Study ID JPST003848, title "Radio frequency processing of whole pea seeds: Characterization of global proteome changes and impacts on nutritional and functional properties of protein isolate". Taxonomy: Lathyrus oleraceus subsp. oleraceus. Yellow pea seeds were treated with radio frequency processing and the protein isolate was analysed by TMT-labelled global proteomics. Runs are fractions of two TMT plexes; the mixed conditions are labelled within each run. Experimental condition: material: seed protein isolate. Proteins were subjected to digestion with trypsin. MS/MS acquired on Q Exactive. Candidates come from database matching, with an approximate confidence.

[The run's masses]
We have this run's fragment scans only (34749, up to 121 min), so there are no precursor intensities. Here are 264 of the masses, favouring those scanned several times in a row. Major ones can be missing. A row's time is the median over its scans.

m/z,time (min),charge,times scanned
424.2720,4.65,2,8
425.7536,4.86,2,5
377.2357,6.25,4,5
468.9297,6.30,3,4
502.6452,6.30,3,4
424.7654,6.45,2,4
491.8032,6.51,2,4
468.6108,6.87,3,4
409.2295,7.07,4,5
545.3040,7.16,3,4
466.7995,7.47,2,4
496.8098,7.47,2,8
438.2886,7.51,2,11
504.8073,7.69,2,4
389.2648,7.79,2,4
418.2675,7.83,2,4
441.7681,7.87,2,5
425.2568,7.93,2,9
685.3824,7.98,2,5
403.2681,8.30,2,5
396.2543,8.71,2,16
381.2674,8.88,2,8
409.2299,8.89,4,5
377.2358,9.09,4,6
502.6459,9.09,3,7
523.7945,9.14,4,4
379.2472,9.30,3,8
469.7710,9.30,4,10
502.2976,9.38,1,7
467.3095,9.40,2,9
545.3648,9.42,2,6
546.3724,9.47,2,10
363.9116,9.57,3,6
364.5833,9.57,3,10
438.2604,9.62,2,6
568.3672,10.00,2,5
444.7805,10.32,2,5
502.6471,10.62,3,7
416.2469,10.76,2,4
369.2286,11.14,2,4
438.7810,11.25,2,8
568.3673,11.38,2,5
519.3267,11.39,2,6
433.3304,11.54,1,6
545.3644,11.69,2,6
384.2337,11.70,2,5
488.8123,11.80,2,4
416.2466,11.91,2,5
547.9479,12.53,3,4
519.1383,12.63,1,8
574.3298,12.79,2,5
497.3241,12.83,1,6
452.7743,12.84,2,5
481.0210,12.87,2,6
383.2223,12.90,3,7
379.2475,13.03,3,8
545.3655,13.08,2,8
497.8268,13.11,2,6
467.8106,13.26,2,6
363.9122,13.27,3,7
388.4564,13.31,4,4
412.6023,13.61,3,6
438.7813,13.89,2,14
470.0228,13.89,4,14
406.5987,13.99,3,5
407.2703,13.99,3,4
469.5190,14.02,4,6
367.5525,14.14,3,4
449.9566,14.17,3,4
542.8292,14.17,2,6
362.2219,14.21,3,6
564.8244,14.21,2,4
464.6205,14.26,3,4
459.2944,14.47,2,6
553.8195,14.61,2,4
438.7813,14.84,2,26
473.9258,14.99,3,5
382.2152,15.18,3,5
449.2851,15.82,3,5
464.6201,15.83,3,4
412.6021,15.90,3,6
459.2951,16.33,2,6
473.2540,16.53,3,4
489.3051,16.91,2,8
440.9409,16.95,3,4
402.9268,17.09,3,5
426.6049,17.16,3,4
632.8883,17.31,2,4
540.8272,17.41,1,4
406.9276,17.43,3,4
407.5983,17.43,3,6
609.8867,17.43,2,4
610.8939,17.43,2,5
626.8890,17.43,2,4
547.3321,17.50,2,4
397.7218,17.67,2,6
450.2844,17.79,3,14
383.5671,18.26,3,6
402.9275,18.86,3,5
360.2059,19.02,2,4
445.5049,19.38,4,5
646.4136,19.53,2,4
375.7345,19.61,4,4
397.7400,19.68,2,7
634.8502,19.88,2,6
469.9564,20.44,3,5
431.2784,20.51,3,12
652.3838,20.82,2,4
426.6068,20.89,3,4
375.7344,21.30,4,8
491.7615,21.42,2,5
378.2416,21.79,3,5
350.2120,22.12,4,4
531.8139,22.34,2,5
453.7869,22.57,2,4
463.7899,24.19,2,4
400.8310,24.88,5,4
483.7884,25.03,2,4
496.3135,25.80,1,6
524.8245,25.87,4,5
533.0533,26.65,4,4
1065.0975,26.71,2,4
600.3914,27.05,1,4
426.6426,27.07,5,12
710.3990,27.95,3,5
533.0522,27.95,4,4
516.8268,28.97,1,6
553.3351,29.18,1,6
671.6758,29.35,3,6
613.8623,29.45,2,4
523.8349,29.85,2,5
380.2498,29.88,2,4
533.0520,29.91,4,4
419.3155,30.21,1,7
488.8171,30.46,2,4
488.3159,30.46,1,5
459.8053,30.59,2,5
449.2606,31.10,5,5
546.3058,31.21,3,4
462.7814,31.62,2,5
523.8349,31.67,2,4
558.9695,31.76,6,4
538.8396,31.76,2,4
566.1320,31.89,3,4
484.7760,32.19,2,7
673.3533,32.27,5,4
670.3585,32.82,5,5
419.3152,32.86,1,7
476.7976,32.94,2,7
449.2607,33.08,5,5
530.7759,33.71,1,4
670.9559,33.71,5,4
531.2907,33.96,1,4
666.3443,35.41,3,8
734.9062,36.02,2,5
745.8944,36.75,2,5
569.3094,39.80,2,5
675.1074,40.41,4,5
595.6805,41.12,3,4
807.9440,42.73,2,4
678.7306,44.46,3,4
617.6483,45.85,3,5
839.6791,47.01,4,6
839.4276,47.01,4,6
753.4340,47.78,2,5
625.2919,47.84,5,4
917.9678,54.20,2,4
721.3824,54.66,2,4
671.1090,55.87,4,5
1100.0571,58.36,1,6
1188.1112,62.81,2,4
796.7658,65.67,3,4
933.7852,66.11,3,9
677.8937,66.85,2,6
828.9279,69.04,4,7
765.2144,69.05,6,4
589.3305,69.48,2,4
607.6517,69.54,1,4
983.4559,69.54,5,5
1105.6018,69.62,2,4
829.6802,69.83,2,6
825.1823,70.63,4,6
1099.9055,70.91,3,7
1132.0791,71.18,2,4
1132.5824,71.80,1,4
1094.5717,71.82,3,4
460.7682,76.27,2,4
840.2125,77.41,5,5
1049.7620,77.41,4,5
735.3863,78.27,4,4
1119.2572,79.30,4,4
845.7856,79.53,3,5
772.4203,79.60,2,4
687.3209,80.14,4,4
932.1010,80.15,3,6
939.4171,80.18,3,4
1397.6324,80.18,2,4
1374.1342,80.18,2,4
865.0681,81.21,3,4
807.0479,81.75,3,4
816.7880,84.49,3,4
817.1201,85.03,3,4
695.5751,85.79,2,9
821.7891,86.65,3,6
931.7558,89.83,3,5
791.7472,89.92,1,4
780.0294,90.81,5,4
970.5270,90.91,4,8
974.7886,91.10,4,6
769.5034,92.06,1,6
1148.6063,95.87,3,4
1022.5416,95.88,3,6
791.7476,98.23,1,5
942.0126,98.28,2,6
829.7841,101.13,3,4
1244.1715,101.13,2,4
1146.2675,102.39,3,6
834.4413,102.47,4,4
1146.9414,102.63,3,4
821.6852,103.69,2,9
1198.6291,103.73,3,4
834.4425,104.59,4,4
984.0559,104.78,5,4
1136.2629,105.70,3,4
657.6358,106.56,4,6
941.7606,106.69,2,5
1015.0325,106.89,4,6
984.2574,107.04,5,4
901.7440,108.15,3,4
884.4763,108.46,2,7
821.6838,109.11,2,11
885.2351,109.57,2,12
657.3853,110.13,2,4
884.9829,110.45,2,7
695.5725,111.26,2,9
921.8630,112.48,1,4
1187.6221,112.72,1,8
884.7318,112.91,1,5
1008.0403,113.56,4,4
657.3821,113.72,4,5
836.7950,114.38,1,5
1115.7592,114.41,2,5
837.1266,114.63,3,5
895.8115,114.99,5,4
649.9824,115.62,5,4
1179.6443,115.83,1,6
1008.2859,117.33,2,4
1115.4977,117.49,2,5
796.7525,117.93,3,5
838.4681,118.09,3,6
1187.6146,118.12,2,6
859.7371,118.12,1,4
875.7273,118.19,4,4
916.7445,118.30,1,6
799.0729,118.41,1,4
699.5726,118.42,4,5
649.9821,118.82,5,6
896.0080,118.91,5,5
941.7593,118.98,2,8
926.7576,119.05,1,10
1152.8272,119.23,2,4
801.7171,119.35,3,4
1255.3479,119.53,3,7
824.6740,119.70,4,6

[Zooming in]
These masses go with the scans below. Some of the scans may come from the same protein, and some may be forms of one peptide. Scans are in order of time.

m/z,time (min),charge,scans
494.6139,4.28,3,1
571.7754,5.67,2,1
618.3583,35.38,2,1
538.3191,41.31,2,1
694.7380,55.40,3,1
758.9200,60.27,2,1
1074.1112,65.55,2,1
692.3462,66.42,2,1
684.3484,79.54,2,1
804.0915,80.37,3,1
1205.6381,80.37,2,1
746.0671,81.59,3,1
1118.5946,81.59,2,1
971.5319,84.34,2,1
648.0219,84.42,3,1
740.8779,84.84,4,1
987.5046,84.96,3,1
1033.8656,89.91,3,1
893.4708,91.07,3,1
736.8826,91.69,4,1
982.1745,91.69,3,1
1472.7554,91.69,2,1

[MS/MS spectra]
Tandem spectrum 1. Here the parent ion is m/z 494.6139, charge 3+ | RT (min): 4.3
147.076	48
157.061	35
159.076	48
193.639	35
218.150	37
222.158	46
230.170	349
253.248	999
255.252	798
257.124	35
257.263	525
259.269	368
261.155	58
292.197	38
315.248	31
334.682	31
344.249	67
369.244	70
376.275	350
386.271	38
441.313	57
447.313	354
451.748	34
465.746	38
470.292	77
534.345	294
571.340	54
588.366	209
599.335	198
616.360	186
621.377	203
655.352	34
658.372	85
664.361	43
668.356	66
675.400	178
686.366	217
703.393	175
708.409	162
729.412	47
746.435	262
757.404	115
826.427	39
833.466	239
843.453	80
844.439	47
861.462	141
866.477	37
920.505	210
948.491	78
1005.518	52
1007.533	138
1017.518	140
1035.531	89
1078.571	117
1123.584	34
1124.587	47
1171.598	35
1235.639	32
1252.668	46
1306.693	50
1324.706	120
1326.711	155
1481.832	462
ID: (tmt)-RTESASSSAK(tmt), 0.99
Protein: Histone H2A (KIW84_057232, A0A9D5AMI9)
Peak annotations: 193.639 -> b_1++; 230.170 -> intact tag; 376.275 -> y_1+; 386.271 -> b_1+; 447.313 -> y_2+; 465.746 -> b_7-H2O++; 470.292 -> b_2-NH3+; 534.345 -> y_3+; 588.366 -> a_3+; 599.335 -> b_3-NH3+; 616.360 -> b_3+; 621.377 -> y_4+; 675.400 -> a_4+; 686.366 -> b_4-NH3+; 703.393 -> b_4+; 708.409 -> y_5+; 757.404 -> b_5-NH3+; 833.466 -> a_6+; 843.453 -> b_6-H2O+; 844.439 -> b_6-NH3+; 861.462 -> b_6+; 866.477 -> y_7+; 920.505 -> a_7+; 948.491 -> b_7+; 1007.533 -> a_8+; 1017.518 -> b_8-H2O+; 1035.531 -> b_8+; 1481.832 -> p+

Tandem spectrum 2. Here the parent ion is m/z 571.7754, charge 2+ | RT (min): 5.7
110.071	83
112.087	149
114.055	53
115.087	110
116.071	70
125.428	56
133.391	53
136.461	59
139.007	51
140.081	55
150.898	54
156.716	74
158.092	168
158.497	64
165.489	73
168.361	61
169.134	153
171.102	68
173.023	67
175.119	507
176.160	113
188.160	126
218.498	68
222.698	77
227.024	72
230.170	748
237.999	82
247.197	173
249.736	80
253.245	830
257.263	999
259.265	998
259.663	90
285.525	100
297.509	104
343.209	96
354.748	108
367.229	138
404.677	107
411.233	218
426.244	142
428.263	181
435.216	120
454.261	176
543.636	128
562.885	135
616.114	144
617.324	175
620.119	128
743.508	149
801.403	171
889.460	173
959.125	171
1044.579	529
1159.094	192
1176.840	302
ID: unidentified

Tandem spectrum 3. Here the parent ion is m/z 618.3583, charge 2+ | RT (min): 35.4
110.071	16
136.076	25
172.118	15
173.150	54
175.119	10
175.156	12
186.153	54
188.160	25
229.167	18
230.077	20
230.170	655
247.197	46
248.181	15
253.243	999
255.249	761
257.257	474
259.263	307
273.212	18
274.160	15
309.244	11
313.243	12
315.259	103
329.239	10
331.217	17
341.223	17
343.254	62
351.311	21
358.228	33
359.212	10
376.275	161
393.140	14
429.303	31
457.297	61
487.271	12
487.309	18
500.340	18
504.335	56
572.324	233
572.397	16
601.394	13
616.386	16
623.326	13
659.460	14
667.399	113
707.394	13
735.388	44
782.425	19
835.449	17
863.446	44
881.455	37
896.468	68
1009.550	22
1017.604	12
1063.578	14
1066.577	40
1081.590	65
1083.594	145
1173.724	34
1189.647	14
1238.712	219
ID: unknown

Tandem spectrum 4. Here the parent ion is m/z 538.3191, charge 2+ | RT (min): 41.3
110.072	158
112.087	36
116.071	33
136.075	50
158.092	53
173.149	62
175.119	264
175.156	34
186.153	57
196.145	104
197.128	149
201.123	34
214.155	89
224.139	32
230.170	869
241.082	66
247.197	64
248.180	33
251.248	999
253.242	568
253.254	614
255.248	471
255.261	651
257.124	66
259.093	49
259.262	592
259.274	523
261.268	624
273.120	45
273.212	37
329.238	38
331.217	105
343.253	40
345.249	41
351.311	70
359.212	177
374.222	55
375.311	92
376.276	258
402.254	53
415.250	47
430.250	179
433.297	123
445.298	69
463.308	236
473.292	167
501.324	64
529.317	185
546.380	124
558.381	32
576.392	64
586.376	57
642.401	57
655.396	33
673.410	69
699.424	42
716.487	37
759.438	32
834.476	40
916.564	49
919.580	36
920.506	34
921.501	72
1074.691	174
ID: (tmt)-SGVLSLDR, 0.85
Protein: Heat shock 70 kDa protein 17 (KIW84_053146, A0A9D4WS67)
Peak annotations: 112.087 -> imm. R-NH3; 158.092 -> y_1-NH3+; 175.119 -> y_1+; 230.170 -> intact tag; 273.120 -> y_2-NH3+; 374.222 -> b_2+; 445.298 -> a_3+; 473.292 -> b_3+; 529.317 -> p-H2O++; 558.381 -> a_4+; 586.376 -> b_4+; 655.396 -> b_5-H2O+; 673.410 -> b_5+; 759.438 -> y_7+

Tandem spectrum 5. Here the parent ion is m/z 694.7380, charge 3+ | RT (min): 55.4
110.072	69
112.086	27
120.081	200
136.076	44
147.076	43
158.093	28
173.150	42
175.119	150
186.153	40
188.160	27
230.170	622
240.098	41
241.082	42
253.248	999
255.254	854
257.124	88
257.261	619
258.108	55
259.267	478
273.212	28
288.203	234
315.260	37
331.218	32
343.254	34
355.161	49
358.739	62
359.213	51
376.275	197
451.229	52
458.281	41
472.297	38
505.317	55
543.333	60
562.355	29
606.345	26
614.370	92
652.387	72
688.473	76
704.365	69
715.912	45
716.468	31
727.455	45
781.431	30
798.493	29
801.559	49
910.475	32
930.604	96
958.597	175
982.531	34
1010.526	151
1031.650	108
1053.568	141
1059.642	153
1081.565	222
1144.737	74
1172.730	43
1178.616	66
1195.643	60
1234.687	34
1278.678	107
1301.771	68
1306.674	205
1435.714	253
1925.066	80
ID: (tmt)-EK(tmt)IETLEEFEK(tmt), 0.99
Protein: Heat shock 70 kDa protein 17 (KIW84_053146, A0A9D4WS67)
Peak annotations: 120.081 -> imm. F; 230.170 -> intact tag; 331.218 -> a_1+; 358.739 -> b_2++; 359.213 -> b_1+; 376.275 -> y_1+; 505.317 -> y_2+; 652.387 -> y_3+; 688.473 -> a_2+; 715.912 -> b_8++; 716.468 -> b_2+; 781.431 -> y_4+; 801.559 -> a_3+; 910.475 -> y_5+; 930.604 -> a_4+; 958.597 -> b_4+; 1031.650 -> a_5+; 1059.642 -> b_5+; 1144.737 -> a_6+; 1172.730 -> b_6+; 1301.771 -> b_7+

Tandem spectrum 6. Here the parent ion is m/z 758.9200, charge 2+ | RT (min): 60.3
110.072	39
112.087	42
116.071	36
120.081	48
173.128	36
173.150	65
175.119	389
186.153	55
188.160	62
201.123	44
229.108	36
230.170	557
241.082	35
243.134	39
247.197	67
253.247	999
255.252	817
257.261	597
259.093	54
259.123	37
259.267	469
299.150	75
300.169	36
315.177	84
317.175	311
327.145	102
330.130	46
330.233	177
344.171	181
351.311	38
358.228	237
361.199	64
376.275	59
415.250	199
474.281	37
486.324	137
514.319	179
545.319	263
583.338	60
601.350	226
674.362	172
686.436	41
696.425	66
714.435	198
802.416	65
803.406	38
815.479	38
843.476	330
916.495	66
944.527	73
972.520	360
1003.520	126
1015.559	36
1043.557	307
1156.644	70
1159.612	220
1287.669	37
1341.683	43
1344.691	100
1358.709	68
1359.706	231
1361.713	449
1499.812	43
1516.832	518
ID: (tmt)-QGVSLEEALWR, 0.99
Protein: Isocitrate lyase (KIW84_036285, A0A9D4Y472)
Peak annotations: 112.087 -> imm. R-NH3; 175.119 -> y_1+; 230.170 -> intact tag; 330.130 -> int(EEA); 330.233 -> a_1+; 344.171 -> y_2-NH3+; 358.228 -> b_1+; 361.199 -> y_2+; 415.250 -> b_2+; 474.281 -> y_3+; 486.324 -> a_3+; 514.319 -> b_3+; 545.319 -> y_4+; 583.338 -> b_4-H2O+; 601.350 -> b_4+; 674.362 -> y_5+; 686.436 -> a_5+; 696.425 -> b_5-H2O+; 714.435 -> b_5+; 803.406 -> y_6+; 815.479 -> a_6+; 843.476 -> b_6+; 916.495 -> y_7+; 944.527 -> a_7+; 972.520 -> b_7+; 1003.520 -> y_8+; 1015.559 -> a_8+; 1043.557 -> b_8+; 1156.644 -> b_9+; 1159.612 -> y_10+; 1516.832 -> p+

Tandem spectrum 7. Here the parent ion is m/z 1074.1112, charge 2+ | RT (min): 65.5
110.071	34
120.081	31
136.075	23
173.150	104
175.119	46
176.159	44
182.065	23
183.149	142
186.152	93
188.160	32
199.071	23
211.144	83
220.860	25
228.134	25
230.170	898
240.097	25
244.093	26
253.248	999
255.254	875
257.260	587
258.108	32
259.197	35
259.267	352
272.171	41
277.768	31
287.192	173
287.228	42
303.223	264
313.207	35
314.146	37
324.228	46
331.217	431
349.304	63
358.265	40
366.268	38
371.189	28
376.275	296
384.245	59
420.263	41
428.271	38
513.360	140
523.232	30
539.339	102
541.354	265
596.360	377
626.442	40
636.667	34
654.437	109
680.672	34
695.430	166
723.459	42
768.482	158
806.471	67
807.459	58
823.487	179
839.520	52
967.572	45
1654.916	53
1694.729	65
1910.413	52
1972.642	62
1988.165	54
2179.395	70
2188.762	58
ID: (tmt)-TPILNAQELDQVGYK(tmt), 0.99
Protein: Isocitrate lyase (KIW84_036285, A0A9D4Y472)
Peak annotations: 136.075 -> imm. Y; 230.170 -> intact tag; 303.223 -> a_1+; 314.146 -> int(NAQ); 324.228 -> int(PIL); 331.217 -> b_1+; 358.265 -> y_1-H2O+; 376.275 -> y_1+; 428.271 -> b_2+; 513.360 -> a_3+; 539.339 -> y_2+; 541.354 -> b_3+; 596.360 -> y_3+; 626.442 -> a_4+; 654.437 -> b_4+; 695.430 -> y_4+; 768.482 -> b_5+; 823.487 -> y_5+; 839.520 -> b_6+; 967.572 -> b_7+

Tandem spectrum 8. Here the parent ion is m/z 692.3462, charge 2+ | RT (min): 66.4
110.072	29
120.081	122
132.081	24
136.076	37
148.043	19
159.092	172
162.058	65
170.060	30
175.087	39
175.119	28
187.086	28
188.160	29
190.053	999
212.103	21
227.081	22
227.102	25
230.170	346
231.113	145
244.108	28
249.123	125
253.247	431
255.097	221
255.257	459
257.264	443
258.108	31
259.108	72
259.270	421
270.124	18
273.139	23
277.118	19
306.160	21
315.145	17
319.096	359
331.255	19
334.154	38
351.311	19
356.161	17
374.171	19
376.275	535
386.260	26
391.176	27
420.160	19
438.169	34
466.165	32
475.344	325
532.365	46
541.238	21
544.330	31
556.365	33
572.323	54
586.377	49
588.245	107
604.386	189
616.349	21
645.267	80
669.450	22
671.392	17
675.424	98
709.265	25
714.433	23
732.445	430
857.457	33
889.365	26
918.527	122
ID: (ac)-M(ox)EFWGAEVK(tmt), 0.99
Protein: C2H2-type domain-containing protein (KIW84_057156, A0A9D4X1F1)
Peak annotations: 120.081 -> imm. F; 159.092 -> imm. W; 162.058 -> a_1+; 190.053 -> b_1+; 230.170 -> intact tag; 244.108 -> int(WG); 249.123 -> int(EF-CO); 255.097 -> b_2-CH4SO+; 258.108 -> int(GAE); 259.108 -> int(EF-H2O); 277.118 -> int(EF); 306.160 -> int(FW-CO); 315.145 -> int(WGA); 319.096 -> b_2+; 334.154 -> int(FW); 376.275 -> y_1+; 391.176 -> int(FWG); 438.169 -> a_3+; 466.165 -> b_3+; 475.344 -> y_2+; 586.377 -> y_3-H2O+; 588.245 -> b_4-CH4SO+; 604.386 -> y_3+; 645.267 -> b_5-CH4SO+; 675.424 -> y_4+; 709.265 -> b_5+; 714.433 -> y_5-H2O+; 732.445 -> y_5+; 918.527 -> y_6+

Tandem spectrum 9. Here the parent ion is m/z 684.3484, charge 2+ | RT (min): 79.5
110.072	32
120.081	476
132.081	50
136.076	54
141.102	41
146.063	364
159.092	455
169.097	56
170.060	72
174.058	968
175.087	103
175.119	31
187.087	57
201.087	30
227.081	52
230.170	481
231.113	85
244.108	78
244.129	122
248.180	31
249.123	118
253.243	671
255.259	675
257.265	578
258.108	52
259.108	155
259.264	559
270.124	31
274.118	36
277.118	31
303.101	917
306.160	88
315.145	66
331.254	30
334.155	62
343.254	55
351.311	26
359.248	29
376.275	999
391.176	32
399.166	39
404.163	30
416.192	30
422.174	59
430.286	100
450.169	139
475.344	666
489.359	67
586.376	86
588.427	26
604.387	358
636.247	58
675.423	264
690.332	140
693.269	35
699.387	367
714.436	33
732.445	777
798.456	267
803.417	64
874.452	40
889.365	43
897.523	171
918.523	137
Against scan 8, this peptide measures about 16.00 Da lighter. The peaks in common include that scan's y_1+, y_2+, y_3+, y_4+, y_5+ and y_6+. Moved by the same mass: scan 8's b_1+ to 174.058, b_2+ to 303.101, b_3+ to 450.169, b_5+ to 693.269.
ID: (ac)-MEFWGAEVK(tmt), 0.99
Protein: C2H2-type domain-containing protein (KIW84_057156, A0A9D4X1F1)
Peak annotations: 120.081 -> imm. F; 146.063 -> a_1+; 159.092 -> imm. W; 174.058 -> b_1+; 201.087 -> int(AE); 230.170 -> intact tag; 244.108 -> int(WG); 249.123 -> int(EF-CO); 258.108 -> int(GAE); 259.108 -> int(EF-H2O); 277.118 -> int(EF); 303.101 -> b_2+; 306.160 -> int(FW-CO); 315.145 -> int(WGA); 334.155 -> int(FW); 359.248 -> y_1-NH3+; 376.275 -> y_1+; 391.176 -> int(FWG); 422.174 -> a_3+; 450.169 -> b_3+; 475.344 -> y_2+; 586.376 -> y_3-H2O+; 604.387 -> y_3+; 636.247 -> b_4+; 675.423 -> y_4+; 693.269 -> b_5+; 714.436 -> y_5-H2O+; 732.445 -> y_5+; 918.523 -> y_6+

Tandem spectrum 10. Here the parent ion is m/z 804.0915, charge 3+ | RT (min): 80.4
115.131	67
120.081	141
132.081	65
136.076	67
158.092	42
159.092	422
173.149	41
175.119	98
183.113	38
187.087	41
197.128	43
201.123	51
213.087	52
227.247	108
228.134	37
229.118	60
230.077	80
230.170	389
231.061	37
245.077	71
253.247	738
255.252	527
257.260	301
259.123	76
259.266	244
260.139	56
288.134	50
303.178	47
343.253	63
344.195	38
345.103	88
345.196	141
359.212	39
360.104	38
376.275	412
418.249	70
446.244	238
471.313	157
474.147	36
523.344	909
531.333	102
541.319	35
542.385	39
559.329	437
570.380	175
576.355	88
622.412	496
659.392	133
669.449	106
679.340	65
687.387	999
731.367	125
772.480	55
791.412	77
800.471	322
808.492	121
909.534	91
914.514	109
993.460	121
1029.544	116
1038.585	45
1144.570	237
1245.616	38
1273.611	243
ID: (tmt)-DTLQINDDEVETWVFK(tmt), 0.99
Protein: Eukaryotic translation initiation factor 3 subunit M (KIW84_011694, A0A9D5BFP1)
Peak annotations: 120.081 -> imm. F; 159.092 -> imm. W; 201.123 -> int(EV-CO); 228.134 -> int(IN); 229.118 -> int(EV); 230.077 -> int(ND); 230.170 -> intact tag; 231.061 -> int(DD); 245.077 -> int(DE); 260.139 -> int(TW-CO); 288.134 -> int(TW); 345.103 -> int(NDD); 345.196 -> b_1+; 360.104 -> int(DDE); 376.275 -> y_1+; 418.249 -> a_2+; 446.244 -> b_2+; 474.147 -> int(NDDE); 523.344 -> y_2+; 531.333 -> a_3+; 541.319 -> b_3-H2O+; 559.329 -> b_3+; 622.412 -> y_3+; 659.392 -> a_4+; 687.387 -> b_4+; 772.480 -> a_5+; 800.471 -> b_5+; 808.492 -> y_4+; 909.534 -> y_5+; 914.514 -> b_6+; 1029.544 -> b_7+; 1038.585 -> y_6+; 1144.570 -> b_8+; 1245.616 -> a_9+; 1273.611 -> b_9+

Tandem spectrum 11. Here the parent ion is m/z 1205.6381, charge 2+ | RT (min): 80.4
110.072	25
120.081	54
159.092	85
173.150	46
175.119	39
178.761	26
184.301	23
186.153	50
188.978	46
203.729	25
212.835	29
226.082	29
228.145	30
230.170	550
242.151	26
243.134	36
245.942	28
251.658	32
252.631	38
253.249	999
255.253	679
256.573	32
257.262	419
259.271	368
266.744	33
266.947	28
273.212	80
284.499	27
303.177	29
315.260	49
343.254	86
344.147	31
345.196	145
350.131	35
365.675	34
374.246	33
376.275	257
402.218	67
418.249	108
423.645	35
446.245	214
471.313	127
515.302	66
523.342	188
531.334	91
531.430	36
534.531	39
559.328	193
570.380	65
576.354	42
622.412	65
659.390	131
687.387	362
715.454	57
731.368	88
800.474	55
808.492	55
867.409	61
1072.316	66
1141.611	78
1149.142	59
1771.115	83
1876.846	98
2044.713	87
The same neutral mass as scan 10, at another charge and at about the same time. Shared peaks include that scan's b_2+, b_3+, b_4+, b_5+, y_1+, y_2+, y_3+ and y_4+.
ID: (tmt)-DTLQINDDEVETWVFK(tmt), 0.99
Protein: Eukaryotic translation initiation factor 3 subunit M (KIW84_011694, A0A9D5BFP1)
Peak annotations: 120.081 -> imm. F; 159.092 -> imm. W; 230.170 -> intact tag; 344.147 -> int(DEV); 345.196 -> b_1+; 376.275 -> y_1+; 418.249 -> a_2+; 446.245 -> b_2+; 523.342 -> y_2+; 531.334 -> a_3+; 559.328 -> b_3+; 622.412 -> y_3+; 659.390 -> a_4+; 687.387 -> b_4+; 800.474 -> b_5+; 808.492 -> y_4+

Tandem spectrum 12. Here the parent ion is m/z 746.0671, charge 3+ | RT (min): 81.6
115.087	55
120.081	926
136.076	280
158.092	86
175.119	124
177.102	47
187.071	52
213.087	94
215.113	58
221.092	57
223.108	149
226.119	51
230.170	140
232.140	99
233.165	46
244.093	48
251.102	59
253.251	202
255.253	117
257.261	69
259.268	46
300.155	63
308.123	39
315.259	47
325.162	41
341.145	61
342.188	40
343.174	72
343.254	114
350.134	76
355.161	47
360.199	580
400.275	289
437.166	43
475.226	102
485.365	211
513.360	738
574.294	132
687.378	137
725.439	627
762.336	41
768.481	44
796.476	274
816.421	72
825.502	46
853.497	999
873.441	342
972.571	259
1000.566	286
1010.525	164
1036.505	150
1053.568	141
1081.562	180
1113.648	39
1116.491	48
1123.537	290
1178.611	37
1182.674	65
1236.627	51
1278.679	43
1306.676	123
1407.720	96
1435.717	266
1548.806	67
ID: (tmt)-LGLPDAGFISYGEIVDQGR, 0.99
Protein: Isocitrate lyase (KIW84_036285, A0A9D4Y472)
Peak annotations: 120.081 -> imm. F; 136.076 -> imm. Y; 158.092 -> y_1-NH3+; 175.119 -> y_1+; 187.071 -> int(DA); 213.087 -> int(PD); 215.113 -> y_2-NH3+; 221.092 -> int(YG); 223.108 -> int(SY-CO); 230.170 -> intact tag; 232.140 -> y_2+; 244.093 -> int(DQ); 251.102 -> int(SY); 300.155 -> int(GEI); 308.123 -> int(SYG); 315.259 -> a_1+; 341.145 -> int(PDAG); 342.188 -> y_3-H2O+; 343.174 -> y_3-NH3+; 343.254 -> b_1+; 350.134 -> int(YGE); 360.199 -> y_3+; 400.275 -> b_2+; 437.166 -> int(SYGE); 475.226 -> y_4+; 485.365 -> a_3+; 513.360 -> b_3+; 574.294 -> y_5+; 687.378 -> y_6+; 725.439 -> b_5+; 768.481 -> a_6+; 796.476 -> b_6+; 816.421 -> y_7+; 825.502 -> a_7+; 853.497 -> b_7+; 873.441 -> y_8+; 972.571 -> a_8+; 1000.566 -> b_8+; 1036.505 -> y_9+; 1113.648 -> b_9+; 1123.537 -> y_10+; 1182.674 -> b_10-H2O+; 1236.627 -> y_11+

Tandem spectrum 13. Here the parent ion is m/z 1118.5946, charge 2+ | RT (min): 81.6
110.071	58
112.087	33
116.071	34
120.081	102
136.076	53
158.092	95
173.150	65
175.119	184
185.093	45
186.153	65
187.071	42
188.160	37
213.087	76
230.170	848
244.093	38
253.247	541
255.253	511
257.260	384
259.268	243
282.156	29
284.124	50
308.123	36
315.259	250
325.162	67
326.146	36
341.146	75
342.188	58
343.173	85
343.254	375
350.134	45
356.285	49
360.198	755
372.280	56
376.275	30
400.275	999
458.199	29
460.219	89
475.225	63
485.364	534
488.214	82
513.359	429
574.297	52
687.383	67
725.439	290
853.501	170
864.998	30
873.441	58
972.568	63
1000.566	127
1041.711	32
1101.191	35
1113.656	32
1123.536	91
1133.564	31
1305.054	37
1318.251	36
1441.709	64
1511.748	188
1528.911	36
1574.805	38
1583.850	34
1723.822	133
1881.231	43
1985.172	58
Same neutral mass as scan 12, in a different charge state and at about the same time. Shared peaks include that scan's b_9+, y_1+, y_3+, y_4+, y_5+, y_6+, y_8+ and y_10+.
ID: (tmt)-LGLPDAGFISYGEIVDQGR, 0.99
Protein: Isocitrate lyase (KIW84_036285, A0A9D4Y472)
Peak annotations: 112.087 -> imm. R-NH3; 120.081 -> imm. F; 136.076 -> imm. Y; 158.092 -> y_1-NH3+; 175.119 -> y_1+; 185.093 -> int(PD-CO); 187.071 -> int(DA); 213.087 -> int(PD); 230.170 -> intact tag; 244.093 -> int(DQ); 284.124 -> int(PDA); 308.123 -> int(SYG); 315.259 -> a_1+; 341.146 -> int(PDAG); 342.188 -> y_3-H2O+; 343.173 -> y_3-NH3+; 343.254 -> b_1+; 350.134 -> int(YGE); 360.198 -> y_3+; 372.280 -> a_2+; 400.275 -> b_2+; 458.199 -> y_4-NH3+; 475.225 -> y_4+; 485.364 -> a_3+; 488.214 -> int(PDAGF); 513.359 -> b_3+; 574.297 -> y_5+; 687.383 -> y_6+; 725.439 -> b_5+; 853.501 -> b_7+; 873.441 -> y_8+; 972.568 -> a_8+; 1000.566 -> b_8+; 1113.656 -> b_9+; 1123.536 -> y_10+; 1511.748 -> y_14+; 1723.822 -> y_16+

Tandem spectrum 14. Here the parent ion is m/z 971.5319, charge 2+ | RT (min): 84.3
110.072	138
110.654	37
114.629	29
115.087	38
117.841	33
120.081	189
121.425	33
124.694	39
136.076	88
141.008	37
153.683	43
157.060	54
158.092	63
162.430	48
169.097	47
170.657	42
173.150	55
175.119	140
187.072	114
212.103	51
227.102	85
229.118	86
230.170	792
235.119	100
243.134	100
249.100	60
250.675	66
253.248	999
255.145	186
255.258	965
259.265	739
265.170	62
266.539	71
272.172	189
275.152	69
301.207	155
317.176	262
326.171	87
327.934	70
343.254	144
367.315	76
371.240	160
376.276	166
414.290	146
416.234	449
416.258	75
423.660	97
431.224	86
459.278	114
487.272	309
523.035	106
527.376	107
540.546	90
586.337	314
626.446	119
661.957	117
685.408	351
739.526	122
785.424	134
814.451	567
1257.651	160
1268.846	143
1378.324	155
ID: (tmt)-ADAVVEITEWVEVPR, 0.99
Protein: Heat shock 70 kDa protein 17 (KIW84_053146, A0A9D4WS67)
Peak annotations: 158.092 -> y_1-NH3+; 175.119 -> y_1+; 230.170 -> intact tag; 255.145 -> y_2-NH3+; 272.172 -> y_2+; 301.207 -> b_1+; 326.171 -> int(EVP); 371.240 -> y_3+; 416.234 -> b_2+; 459.278 -> a_3+; 487.272 -> b_3+; 586.337 -> b_4+; 685.408 -> b_5+; 785.424 -> y_6+; 814.451 -> b_6+; 1257.651 -> y_10+

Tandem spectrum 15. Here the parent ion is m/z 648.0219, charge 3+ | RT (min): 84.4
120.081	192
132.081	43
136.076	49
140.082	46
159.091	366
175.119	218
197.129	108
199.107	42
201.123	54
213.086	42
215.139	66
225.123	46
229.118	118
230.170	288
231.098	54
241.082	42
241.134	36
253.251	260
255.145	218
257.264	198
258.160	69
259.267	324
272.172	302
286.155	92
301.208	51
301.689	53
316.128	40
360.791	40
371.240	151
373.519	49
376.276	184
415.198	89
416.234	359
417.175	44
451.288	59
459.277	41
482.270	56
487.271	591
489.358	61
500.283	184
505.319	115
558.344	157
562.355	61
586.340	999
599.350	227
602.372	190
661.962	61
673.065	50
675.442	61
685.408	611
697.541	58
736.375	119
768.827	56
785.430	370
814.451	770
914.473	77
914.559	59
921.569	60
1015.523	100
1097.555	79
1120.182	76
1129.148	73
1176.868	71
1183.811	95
The same neutral mass as scan 14, at another charge and at about the same time. Recurring here: that scan's b_3+, b_4+, b_5+, b_6+, y_1+, y_2+, y_3+ and y_6+.
ID: (tmt)-ADAVVEITEWVEVPR, 0.99
Protein: Heat shock 70 kDa protein 17 (KIW84_053146, A0A9D4WS67)
Peak annotations: 159.091 -> imm. W; 175.119 -> y_1+; 197.129 -> int(VP); 201.123 -> int(VE-CO); 213.086 -> int(TE-H2O); 215.139 -> int(IT); 229.118 -> int(VE); 230.170 -> intact tag; 231.098 -> int(TE); 255.145 -> y_2-NH3+; 258.160 -> int(WV-CO); 272.172 -> y_2+; 286.155 -> int(WV); 301.208 -> b_1+; 316.128 -> int(EW); 371.240 -> y_3+; 415.198 -> int(EWV); 416.234 -> b_2+; 417.175 -> int(TEW); 459.277 -> a_3+; 482.270 -> y_4-H2O+; 487.271 -> b_3+; 500.283 -> y_4+; 558.344 -> a_4+; 586.340 -> b_4+; 599.350 -> y_5+; 685.408 -> b_5+; 785.430 -> y_6+; 814.451 -> b_6+; 914.473 -> y_7+; 1015.523 -> y_8+

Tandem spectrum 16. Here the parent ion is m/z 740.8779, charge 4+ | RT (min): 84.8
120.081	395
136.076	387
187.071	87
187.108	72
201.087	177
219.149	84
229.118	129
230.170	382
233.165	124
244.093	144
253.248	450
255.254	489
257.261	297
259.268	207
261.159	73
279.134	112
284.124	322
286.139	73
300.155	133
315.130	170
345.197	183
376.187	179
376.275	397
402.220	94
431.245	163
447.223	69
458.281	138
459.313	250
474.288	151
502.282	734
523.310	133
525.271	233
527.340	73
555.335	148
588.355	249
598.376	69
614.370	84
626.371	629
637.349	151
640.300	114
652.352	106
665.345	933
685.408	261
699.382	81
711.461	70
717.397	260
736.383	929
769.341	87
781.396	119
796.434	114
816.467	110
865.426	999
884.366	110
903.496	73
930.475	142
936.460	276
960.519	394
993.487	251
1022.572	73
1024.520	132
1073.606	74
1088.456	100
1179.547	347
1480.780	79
ID: (tmt)-SNAYAEAGADVVFIDALGSVEEM(ox)K(tmt), 0.99
Protein: Isocitrate lyase (KIW84_036285, A0A9D4Y472)
Peak annotations: 120.081 -> imm. F; 136.076 -> imm. Y; 187.071 -> int(AD); 187.108 -> int(SV); 201.087 -> int(AE); 229.118 -> int(ID); 230.170 -> intact tag; 233.165 -> int(FI-CO); 244.093 -> int(GAD); 261.159 -> int(FI); 286.139 -> int(ADV); 300.155 -> int(IDA); 315.130 -> int(AGAD); 376.187 -> int(FID); 376.275 -> y_1+; 431.245 -> b_2+; 447.223 -> int(FIDA); 459.313 -> y_2-CH4SO+; 474.288 -> a_3+; 502.282 -> b_3+; 523.310 -> y_2+; 588.355 -> y_3-CH4SO+; 637.349 -> a_4+; 652.352 -> y_3+; 665.345 -> b_4+; 717.397 -> y_4-CH4SO+; 736.383 -> b_5+; 781.396 -> y_4+; 816.467 -> y_5-CH4SO+; 865.426 -> b_6+; 903.496 -> y_6-CH4SO+; 936.460 -> b_7+; 960.519 -> y_7-CH4SO+; 993.487 -> b_8+; 1024.520 -> y_7+; 1073.606 -> y_8-CH4SO+; 1179.547 -> b_10+

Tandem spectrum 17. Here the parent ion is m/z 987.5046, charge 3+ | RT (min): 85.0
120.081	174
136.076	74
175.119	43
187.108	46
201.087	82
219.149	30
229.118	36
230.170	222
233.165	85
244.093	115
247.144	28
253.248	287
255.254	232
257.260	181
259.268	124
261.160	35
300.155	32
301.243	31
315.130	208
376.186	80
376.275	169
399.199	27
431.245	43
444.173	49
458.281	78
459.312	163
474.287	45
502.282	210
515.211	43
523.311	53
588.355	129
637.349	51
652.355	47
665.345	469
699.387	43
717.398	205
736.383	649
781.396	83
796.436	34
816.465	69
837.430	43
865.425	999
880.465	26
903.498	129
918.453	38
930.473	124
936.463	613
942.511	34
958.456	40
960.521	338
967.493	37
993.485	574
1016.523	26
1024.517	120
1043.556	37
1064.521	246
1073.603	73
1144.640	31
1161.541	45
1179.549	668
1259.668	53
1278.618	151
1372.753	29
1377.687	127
The same neutral mass as scan 16, at another charge and at about the same time. The peaks in common include scan 16's b_7+, b_8+, b_10+, y_1+, y_2+, y_3+, y_4+ and y_7+.
ID: (tmt)-SNAYAEAGADVVFIDALGSVEEM(ox)K(tmt), 0.99
Protein: Isocitrate lyase (KIW84_036285, A0A9D4Y472)
Peak annotations: 120.081 -> imm. F; 136.076 -> imm. Y; 187.108 -> int(SV); 201.087 -> int(AE); 219.149 -> int(VF-CO); 229.118 -> int(ID); 230.170 -> intact tag; 233.165 -> int(FI-CO); 244.093 -> int(GAD); 247.144 -> int(VF); 261.160 -> int(FI); 300.155 -> int(IDA); 315.130 -> int(AGAD); 376.186 -> int(FID); 376.275 -> y_1+; 431.245 -> b_2+; 459.312 -> y_2-CH4SO+; 474.287 -> a_3+; 502.282 -> b_3+; 523.311 -> y_2+; 588.355 -> y_3-CH4SO+; 637.349 -> a_4+; 652.355 -> y_3+; 665.345 -> b_4+; 717.398 -> y_4-CH4SO+; 736.383 -> b_5+; 781.396 -> y_4+; 816.465 -> y_5-CH4SO+; 837.430 -> a_6+; 865.425 -> b_6+; 880.465 -> y_5+; 903.498 -> y_6-CH4SO+; 918.453 -> b_7-H2O+; 936.463 -> b_7+; 960.521 -> y_7-CH4SO+; 967.493 -> y_6+; 993.485 -> b_8+; 1024.517 -> y_7+; 1064.521 -> b_9+; 1073.603 -> y_8-CH4SO+; 1144.640 -> y_9-CH4SO+; 1161.541 -> b_10-H2O+; 1179.549 -> b_10+; 1259.668 -> y_10-CH4SO+; 1278.618 -> b_11+; 1372.753 -> y_11-CH4SO+; 1377.687 -> b_12+

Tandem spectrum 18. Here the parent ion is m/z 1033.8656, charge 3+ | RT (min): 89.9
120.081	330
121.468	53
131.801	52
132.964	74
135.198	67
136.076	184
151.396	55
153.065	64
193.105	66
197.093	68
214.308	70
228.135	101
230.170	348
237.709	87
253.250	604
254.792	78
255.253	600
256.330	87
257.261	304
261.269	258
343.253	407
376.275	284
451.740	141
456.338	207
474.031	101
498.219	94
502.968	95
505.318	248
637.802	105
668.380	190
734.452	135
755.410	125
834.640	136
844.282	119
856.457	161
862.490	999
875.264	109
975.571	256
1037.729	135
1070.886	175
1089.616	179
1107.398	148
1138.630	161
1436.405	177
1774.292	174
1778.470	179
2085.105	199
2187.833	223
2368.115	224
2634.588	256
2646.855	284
ID: (tmt)-ILYNELNLEGVFTEYESTSYEK(tmt), 0.90
Protein: Glycerol channel (KIW84_014731, A0A9D5BNV2)
Peak annotations: 120.081 -> imm. F; 136.076 -> imm. Y; 230.170 -> intact tag; 343.253 -> b_1+; 376.275 -> y_1+; 456.338 -> b_2+; 505.318 -> y_2+; 668.380 -> y_3+; 755.410 -> y_4+; 856.457 -> y_5+; 862.490 -> b_5+; 975.571 -> b_6+; 1089.616 -> b_7+

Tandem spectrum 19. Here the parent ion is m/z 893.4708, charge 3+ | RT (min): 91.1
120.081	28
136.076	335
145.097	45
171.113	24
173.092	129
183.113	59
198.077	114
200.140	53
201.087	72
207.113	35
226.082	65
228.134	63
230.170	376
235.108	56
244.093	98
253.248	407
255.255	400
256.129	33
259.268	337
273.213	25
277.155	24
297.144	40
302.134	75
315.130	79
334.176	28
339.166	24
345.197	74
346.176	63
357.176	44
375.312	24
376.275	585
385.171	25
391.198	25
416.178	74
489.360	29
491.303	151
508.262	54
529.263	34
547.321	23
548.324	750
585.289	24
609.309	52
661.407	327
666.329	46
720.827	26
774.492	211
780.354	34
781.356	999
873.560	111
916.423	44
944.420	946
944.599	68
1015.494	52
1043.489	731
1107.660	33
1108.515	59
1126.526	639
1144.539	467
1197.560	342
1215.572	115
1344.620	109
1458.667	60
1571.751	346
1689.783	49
ID: (tmt)-DYTGDYVTAENLYAVILGDK(tmt), 0.99
Protein: Legumain prodomain domain-containing protein (KIW84_042150, A0A9D4XBT9)
Peak annotations: 136.076 -> imm. Y; 145.097 -> int(TA-CO); 171.113 -> int(AV); 173.092 -> int(TA); 200.140 -> int(NL-CO); 201.087 -> int(AE); 207.113 -> int(YA-CO); 226.082 -> int(EN-H2O); 228.134 -> int(NL); 230.170 -> intact tag; 235.108 -> int(YA); 244.093 -> int(EN); 277.155 -> int(LY); 302.134 -> int(TAE); 315.130 -> int(AEN); 334.176 -> int(YAV); 339.166 -> int(ENL-H2O); 345.197 -> b_1+; 357.176 -> int(ENL); 376.275 -> y_1+; 391.198 -> int(NLY); 416.178 -> int(TAEN); 491.303 -> y_2+; 508.262 -> b_2+; 548.324 -> y_3+; 609.309 -> b_3+; 661.407 -> y_4+; 666.329 -> b_4+; 774.492 -> y_5+; 781.356 -> b_5+; 873.560 -> y_6+; 916.423 -> a_6+; 944.420 -> b_6+; 944.599 -> y_7+; 1015.494 -> a_7+; 1043.489 -> b_7+; 1107.660 -> y_8+; 1126.526 -> b_8-H2O+; 1144.539 -> b_8+; 1197.560 -> b_9-H2O+; 1215.572 -> b_9+; 1344.620 -> b_10+; 1458.667 -> b_11+; 1571.751 -> b_12+

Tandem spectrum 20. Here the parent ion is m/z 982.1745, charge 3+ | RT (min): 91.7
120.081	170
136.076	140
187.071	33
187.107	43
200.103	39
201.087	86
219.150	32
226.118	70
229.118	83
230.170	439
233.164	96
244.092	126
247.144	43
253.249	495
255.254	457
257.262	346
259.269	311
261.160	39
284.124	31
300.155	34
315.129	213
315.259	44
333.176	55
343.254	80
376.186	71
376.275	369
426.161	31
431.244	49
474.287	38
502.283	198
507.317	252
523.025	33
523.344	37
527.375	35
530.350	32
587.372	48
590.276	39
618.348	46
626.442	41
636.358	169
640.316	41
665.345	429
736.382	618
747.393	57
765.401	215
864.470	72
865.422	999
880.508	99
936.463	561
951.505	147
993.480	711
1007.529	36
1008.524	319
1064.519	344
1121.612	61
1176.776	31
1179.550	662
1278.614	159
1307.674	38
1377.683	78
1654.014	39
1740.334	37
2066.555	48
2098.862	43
Compared with scan 16, the neutral mass is about 15.98 Da lighter. Recurring here: that scan's b_3+, b_4+, b_5+, b_6+, b_7+, b_8+, b_10+ and y_1+. Shifted by that mass: scan 16's y_2+ to 507.317, y_3+ to 636.358, y_4+ to 765.401, y_7+ to 1008.524.
ID: (tmt)-SNAYAEAGADVVFIDALGSVEEMK(tmt), 0.99
Protein: Isocitrate lyase (KIW84_036285, A0A9D4Y472)
Peak annotations: 120.081 -> imm. F; 136.076 -> imm. Y; 187.071 -> int(AD); 187.107 -> int(SV); 200.103 -> int(AGA); 201.087 -> int(AE); 219.150 -> int(VF-CO); 229.118 -> int(ID); 230.170 -> intact tag; 233.164 -> int(FI-CO); 244.092 -> int(GAD); 247.144 -> int(VF); 261.160 -> int(FI); 300.155 -> int(IDA); 315.129 -> int(AGAD); 376.186 -> int(FID); 376.275 -> y_1+; 431.244 -> b_2+; 474.287 -> a_3+; 502.283 -> b_3+; 507.317 -> y_2+; 618.348 -> y_3-H2O+; 636.358 -> y_3+; 665.345 -> b_4+; 736.382 -> b_5+; 747.393 -> y_4-H2O+; 765.401 -> y_4+; 864.470 -> y_5+; 865.422 -> b_6+; 936.463 -> b_7+; 951.505 -> y_6+; 993.480 -> b_8+; 1008.524 -> y_7+; 1064.519 -> b_9+; 1121.612 -> y_8+; 1179.550 -> b_10+; 1278.614 -> b_11+; 1307.674 -> y_10+; 1377.683 -> b_12+

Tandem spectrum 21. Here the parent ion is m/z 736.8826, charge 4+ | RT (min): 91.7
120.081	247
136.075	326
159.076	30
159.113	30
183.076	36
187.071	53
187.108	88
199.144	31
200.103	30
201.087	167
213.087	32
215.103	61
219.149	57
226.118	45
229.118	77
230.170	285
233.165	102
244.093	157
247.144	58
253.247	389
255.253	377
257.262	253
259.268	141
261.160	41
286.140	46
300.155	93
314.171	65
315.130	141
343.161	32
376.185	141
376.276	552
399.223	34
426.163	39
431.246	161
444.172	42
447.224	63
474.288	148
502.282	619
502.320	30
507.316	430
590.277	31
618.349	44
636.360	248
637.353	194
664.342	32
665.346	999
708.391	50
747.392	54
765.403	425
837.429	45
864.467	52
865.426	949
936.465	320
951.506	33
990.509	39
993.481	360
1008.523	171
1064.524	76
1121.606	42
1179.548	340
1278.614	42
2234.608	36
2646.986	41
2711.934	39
Same neutral mass as scan 20, in a different charge state and at about the same time. Recurring here: that scan's y_1+, y_2+, y_3+, y_4+, y_5+, y_6+, y_7+ and y_8+.
ID: (tmt)-SNAYAEAGADVVFIDALGSVEEMK(tmt), 0.99
Protein: Isocitrate lyase (KIW84_036285, A0A9D4Y472)
Peak annotations: 120.081 -> imm. F; 136.075 -> imm. Y; 159.076 -> int(AD-CO); 159.113 -> int(SV-CO); 183.076 -> int(AE-H2O); 187.071 -> int(AD); 187.108 -> int(SV); 199.144 -> int(VV); 200.103 -> int(AGA); 201.087 -> int(AE); 215.103 -> int(DV); 219.149 -> int(VF-CO); 229.118 -> int(ID); 230.170 -> intact tag; 233.165 -> int(FI-CO); 244.093 -> int(GAD); 247.144 -> int(VF); 261.160 -> int(FI); 286.140 -> int(ADV); 300.155 -> int(IDA); 314.171 -> int(DVV); 315.130 -> int(AGAD); 343.161 -> int(GADV); 376.185 -> int(FID); 376.276 -> y_1+; 431.246 -> b_2+; 447.224 -> int(FIDA); 474.288 -> a_3+; 502.282 -> b_3+; 507.316 -> y_2+; 618.349 -> y_3-H2O+; 636.360 -> y_3+; 637.353 -> a_4+; 665.346 -> b_4+; 747.392 -> y_4-H2O+; 765.403 -> y_4+; 837.429 -> a_6+; 864.467 -> y_5+; 865.426 -> b_6+; 936.465 -> b_7+; 951.506 -> y_6+; 990.509 -> y_7-H2O+; 993.481 -> b_8+; 1008.523 -> y_7+; 1064.524 -> b_9+; 1121.606 -> y_8+; 1179.548 -> b_10+; 1278.614 -> b_11+

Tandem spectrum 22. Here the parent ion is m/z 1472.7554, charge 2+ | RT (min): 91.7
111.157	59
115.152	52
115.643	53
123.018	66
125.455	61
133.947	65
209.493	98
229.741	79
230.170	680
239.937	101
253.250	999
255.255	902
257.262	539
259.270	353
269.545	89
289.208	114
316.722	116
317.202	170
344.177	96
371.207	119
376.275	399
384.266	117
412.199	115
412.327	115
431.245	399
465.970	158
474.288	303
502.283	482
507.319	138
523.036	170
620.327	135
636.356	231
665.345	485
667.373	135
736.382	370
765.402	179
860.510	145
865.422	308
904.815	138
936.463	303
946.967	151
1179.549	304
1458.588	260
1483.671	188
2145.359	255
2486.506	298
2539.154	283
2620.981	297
The same neutral mass as scan 21, in a different charge state and at about the same time. The peaks in common include scan 21's b_4+, b_6+, b_7+, b_10+, y_1+, y_2+, y_3+ and y_4+.
ID: (tmt)-SNAYAEAGADVVFIDALGSVEEMK(tmt), 0.99
Protein: Isocitrate lyase (KIW84_036285, A0A9D4Y472)
Peak annotations: 230.170 -> intact tag; 289.208 -> a_1+; 317.202 -> b_1+; 376.275 -> y_1+; 431.245 -> b_2+; 474.288 -> a_3+; 502.283 -> b_3+; 507.319 -> y_2+; 636.356 -> y_3+; 665.345 -> b_4+; 736.382 -> b_5+; 765.402 -> y_4+; 865.422 -> b_6+; 936.463 -> b_7+; 1179.549 -> b_10+

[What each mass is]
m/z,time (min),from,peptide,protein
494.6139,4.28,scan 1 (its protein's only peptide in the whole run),(tmt)-RTESASSSAK(tmt),Histone H2A (A0A9D5AMI9) (rests on one peptide)
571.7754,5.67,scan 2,unlabelled,-
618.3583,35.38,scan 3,unlabelled,-
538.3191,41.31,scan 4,(tmt)-SGVLSLDR,Heat shock 70 kDa protein 17 (A0A9D4WS67)
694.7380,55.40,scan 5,(tmt)-EK(tmt)IETLEEFEK(tmt),Heat shock 70 kDa protein 17 (A0A9D4WS67)
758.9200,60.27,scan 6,(tmt)-QGVSLEEALWR,Isocitrate lyase (A0A9D4Y472)
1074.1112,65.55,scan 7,(tmt)-TPILNAQELDQVGYK(tmt),Isocitrate lyase (A0A9D4Y472)
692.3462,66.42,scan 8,(ac)-M(ox)EFWGAEVK(tmt),C2H2-type domain-containing protein (A0A9D4X1F1)
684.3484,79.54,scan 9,(ac)-MEFWGAEVK(tmt),C2H2-type domain-containing protein (A0A9D4X1F1)
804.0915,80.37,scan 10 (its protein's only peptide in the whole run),(tmt)-DTLQINDDEVETWVFK(tmt),Eukaryotic translation initiation factor 3 subunit M (A0A9D5BFP1) (rests on one peptide)
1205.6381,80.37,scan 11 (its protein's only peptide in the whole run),(tmt)-DTLQINDDEVETWVFK(tmt),Eukaryotic translation initiation factor 3 subunit M (A0A9D5BFP1) (rests on one peptide)
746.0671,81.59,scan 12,(tmt)-LGLPDAGFISYGEIVDQGR,Isocitrate lyase (A0A9D4Y472)
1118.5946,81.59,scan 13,(tmt)-LGLPDAGFISYGEIVDQGR,Isocitrate lyase (A0A9D4Y472)
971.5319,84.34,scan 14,(tmt)-ADAVVEITEWVEVPR,Heat shock 70 kDa protein 17 (A0A9D4WS67)
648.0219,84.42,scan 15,(tmt)-ADAVVEITEWVEVPR,Heat shock 70 kDa protein 17 (A0A9D4WS67)
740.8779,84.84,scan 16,(tmt)-SNAYAEAGADVVFIDALGSVEEM(ox)K(tmt),Isocitrate lyase (A0A9D4Y472)
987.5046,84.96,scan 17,(tmt)-SNAYAEAGADVVFIDALGSVEEM(ox)K(tmt),Isocitrate lyase (A0A9D4Y472)
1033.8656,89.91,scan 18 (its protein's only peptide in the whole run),(tmt)-ILYNELNLEGVFTEYESTSYEK(tmt),Glycerol channel (A0A9D5BNV2) (rests on one peptide)
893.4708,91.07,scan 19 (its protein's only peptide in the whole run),(tmt)-DYTGDYVTAENLYAVILGDK(tmt),Legumain prodomain domain-containing protein (A0A9D4XBT9) (rests on one peptide)
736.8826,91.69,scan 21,(tmt)-SNAYAEAGADVVFIDALGSVEEMK(tmt),Isocitrate lyase (A0A9D4Y472)
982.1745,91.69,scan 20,(tmt)-SNAYAEAGADVVFIDALGSVEEMK(tmt),Isocitrate lyase (A0A9D4Y472)
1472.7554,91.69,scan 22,(tmt)-SNAYAEAGADVVFIDALGSVEEMK(tmt),Isocitrate lyase (A0A9D4Y472)

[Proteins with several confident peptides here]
- Scans 4, 5, 14 and 15: 3 peptides of Heat shock 70 kDa protein 17 (KIW84_053146, A0A9D4WS67). These scans cover residues 535-557 and 679-689 of its 894 residues.
- Scans 6, 7, 12, 13, 16, 17, 20, 21 and 22: 4 peptides of Isocitrate lyase (KIW84_036285, A0A9D4Y472). These scans cover residues 61-79, 171-205 and 227-241 of its 305 residues.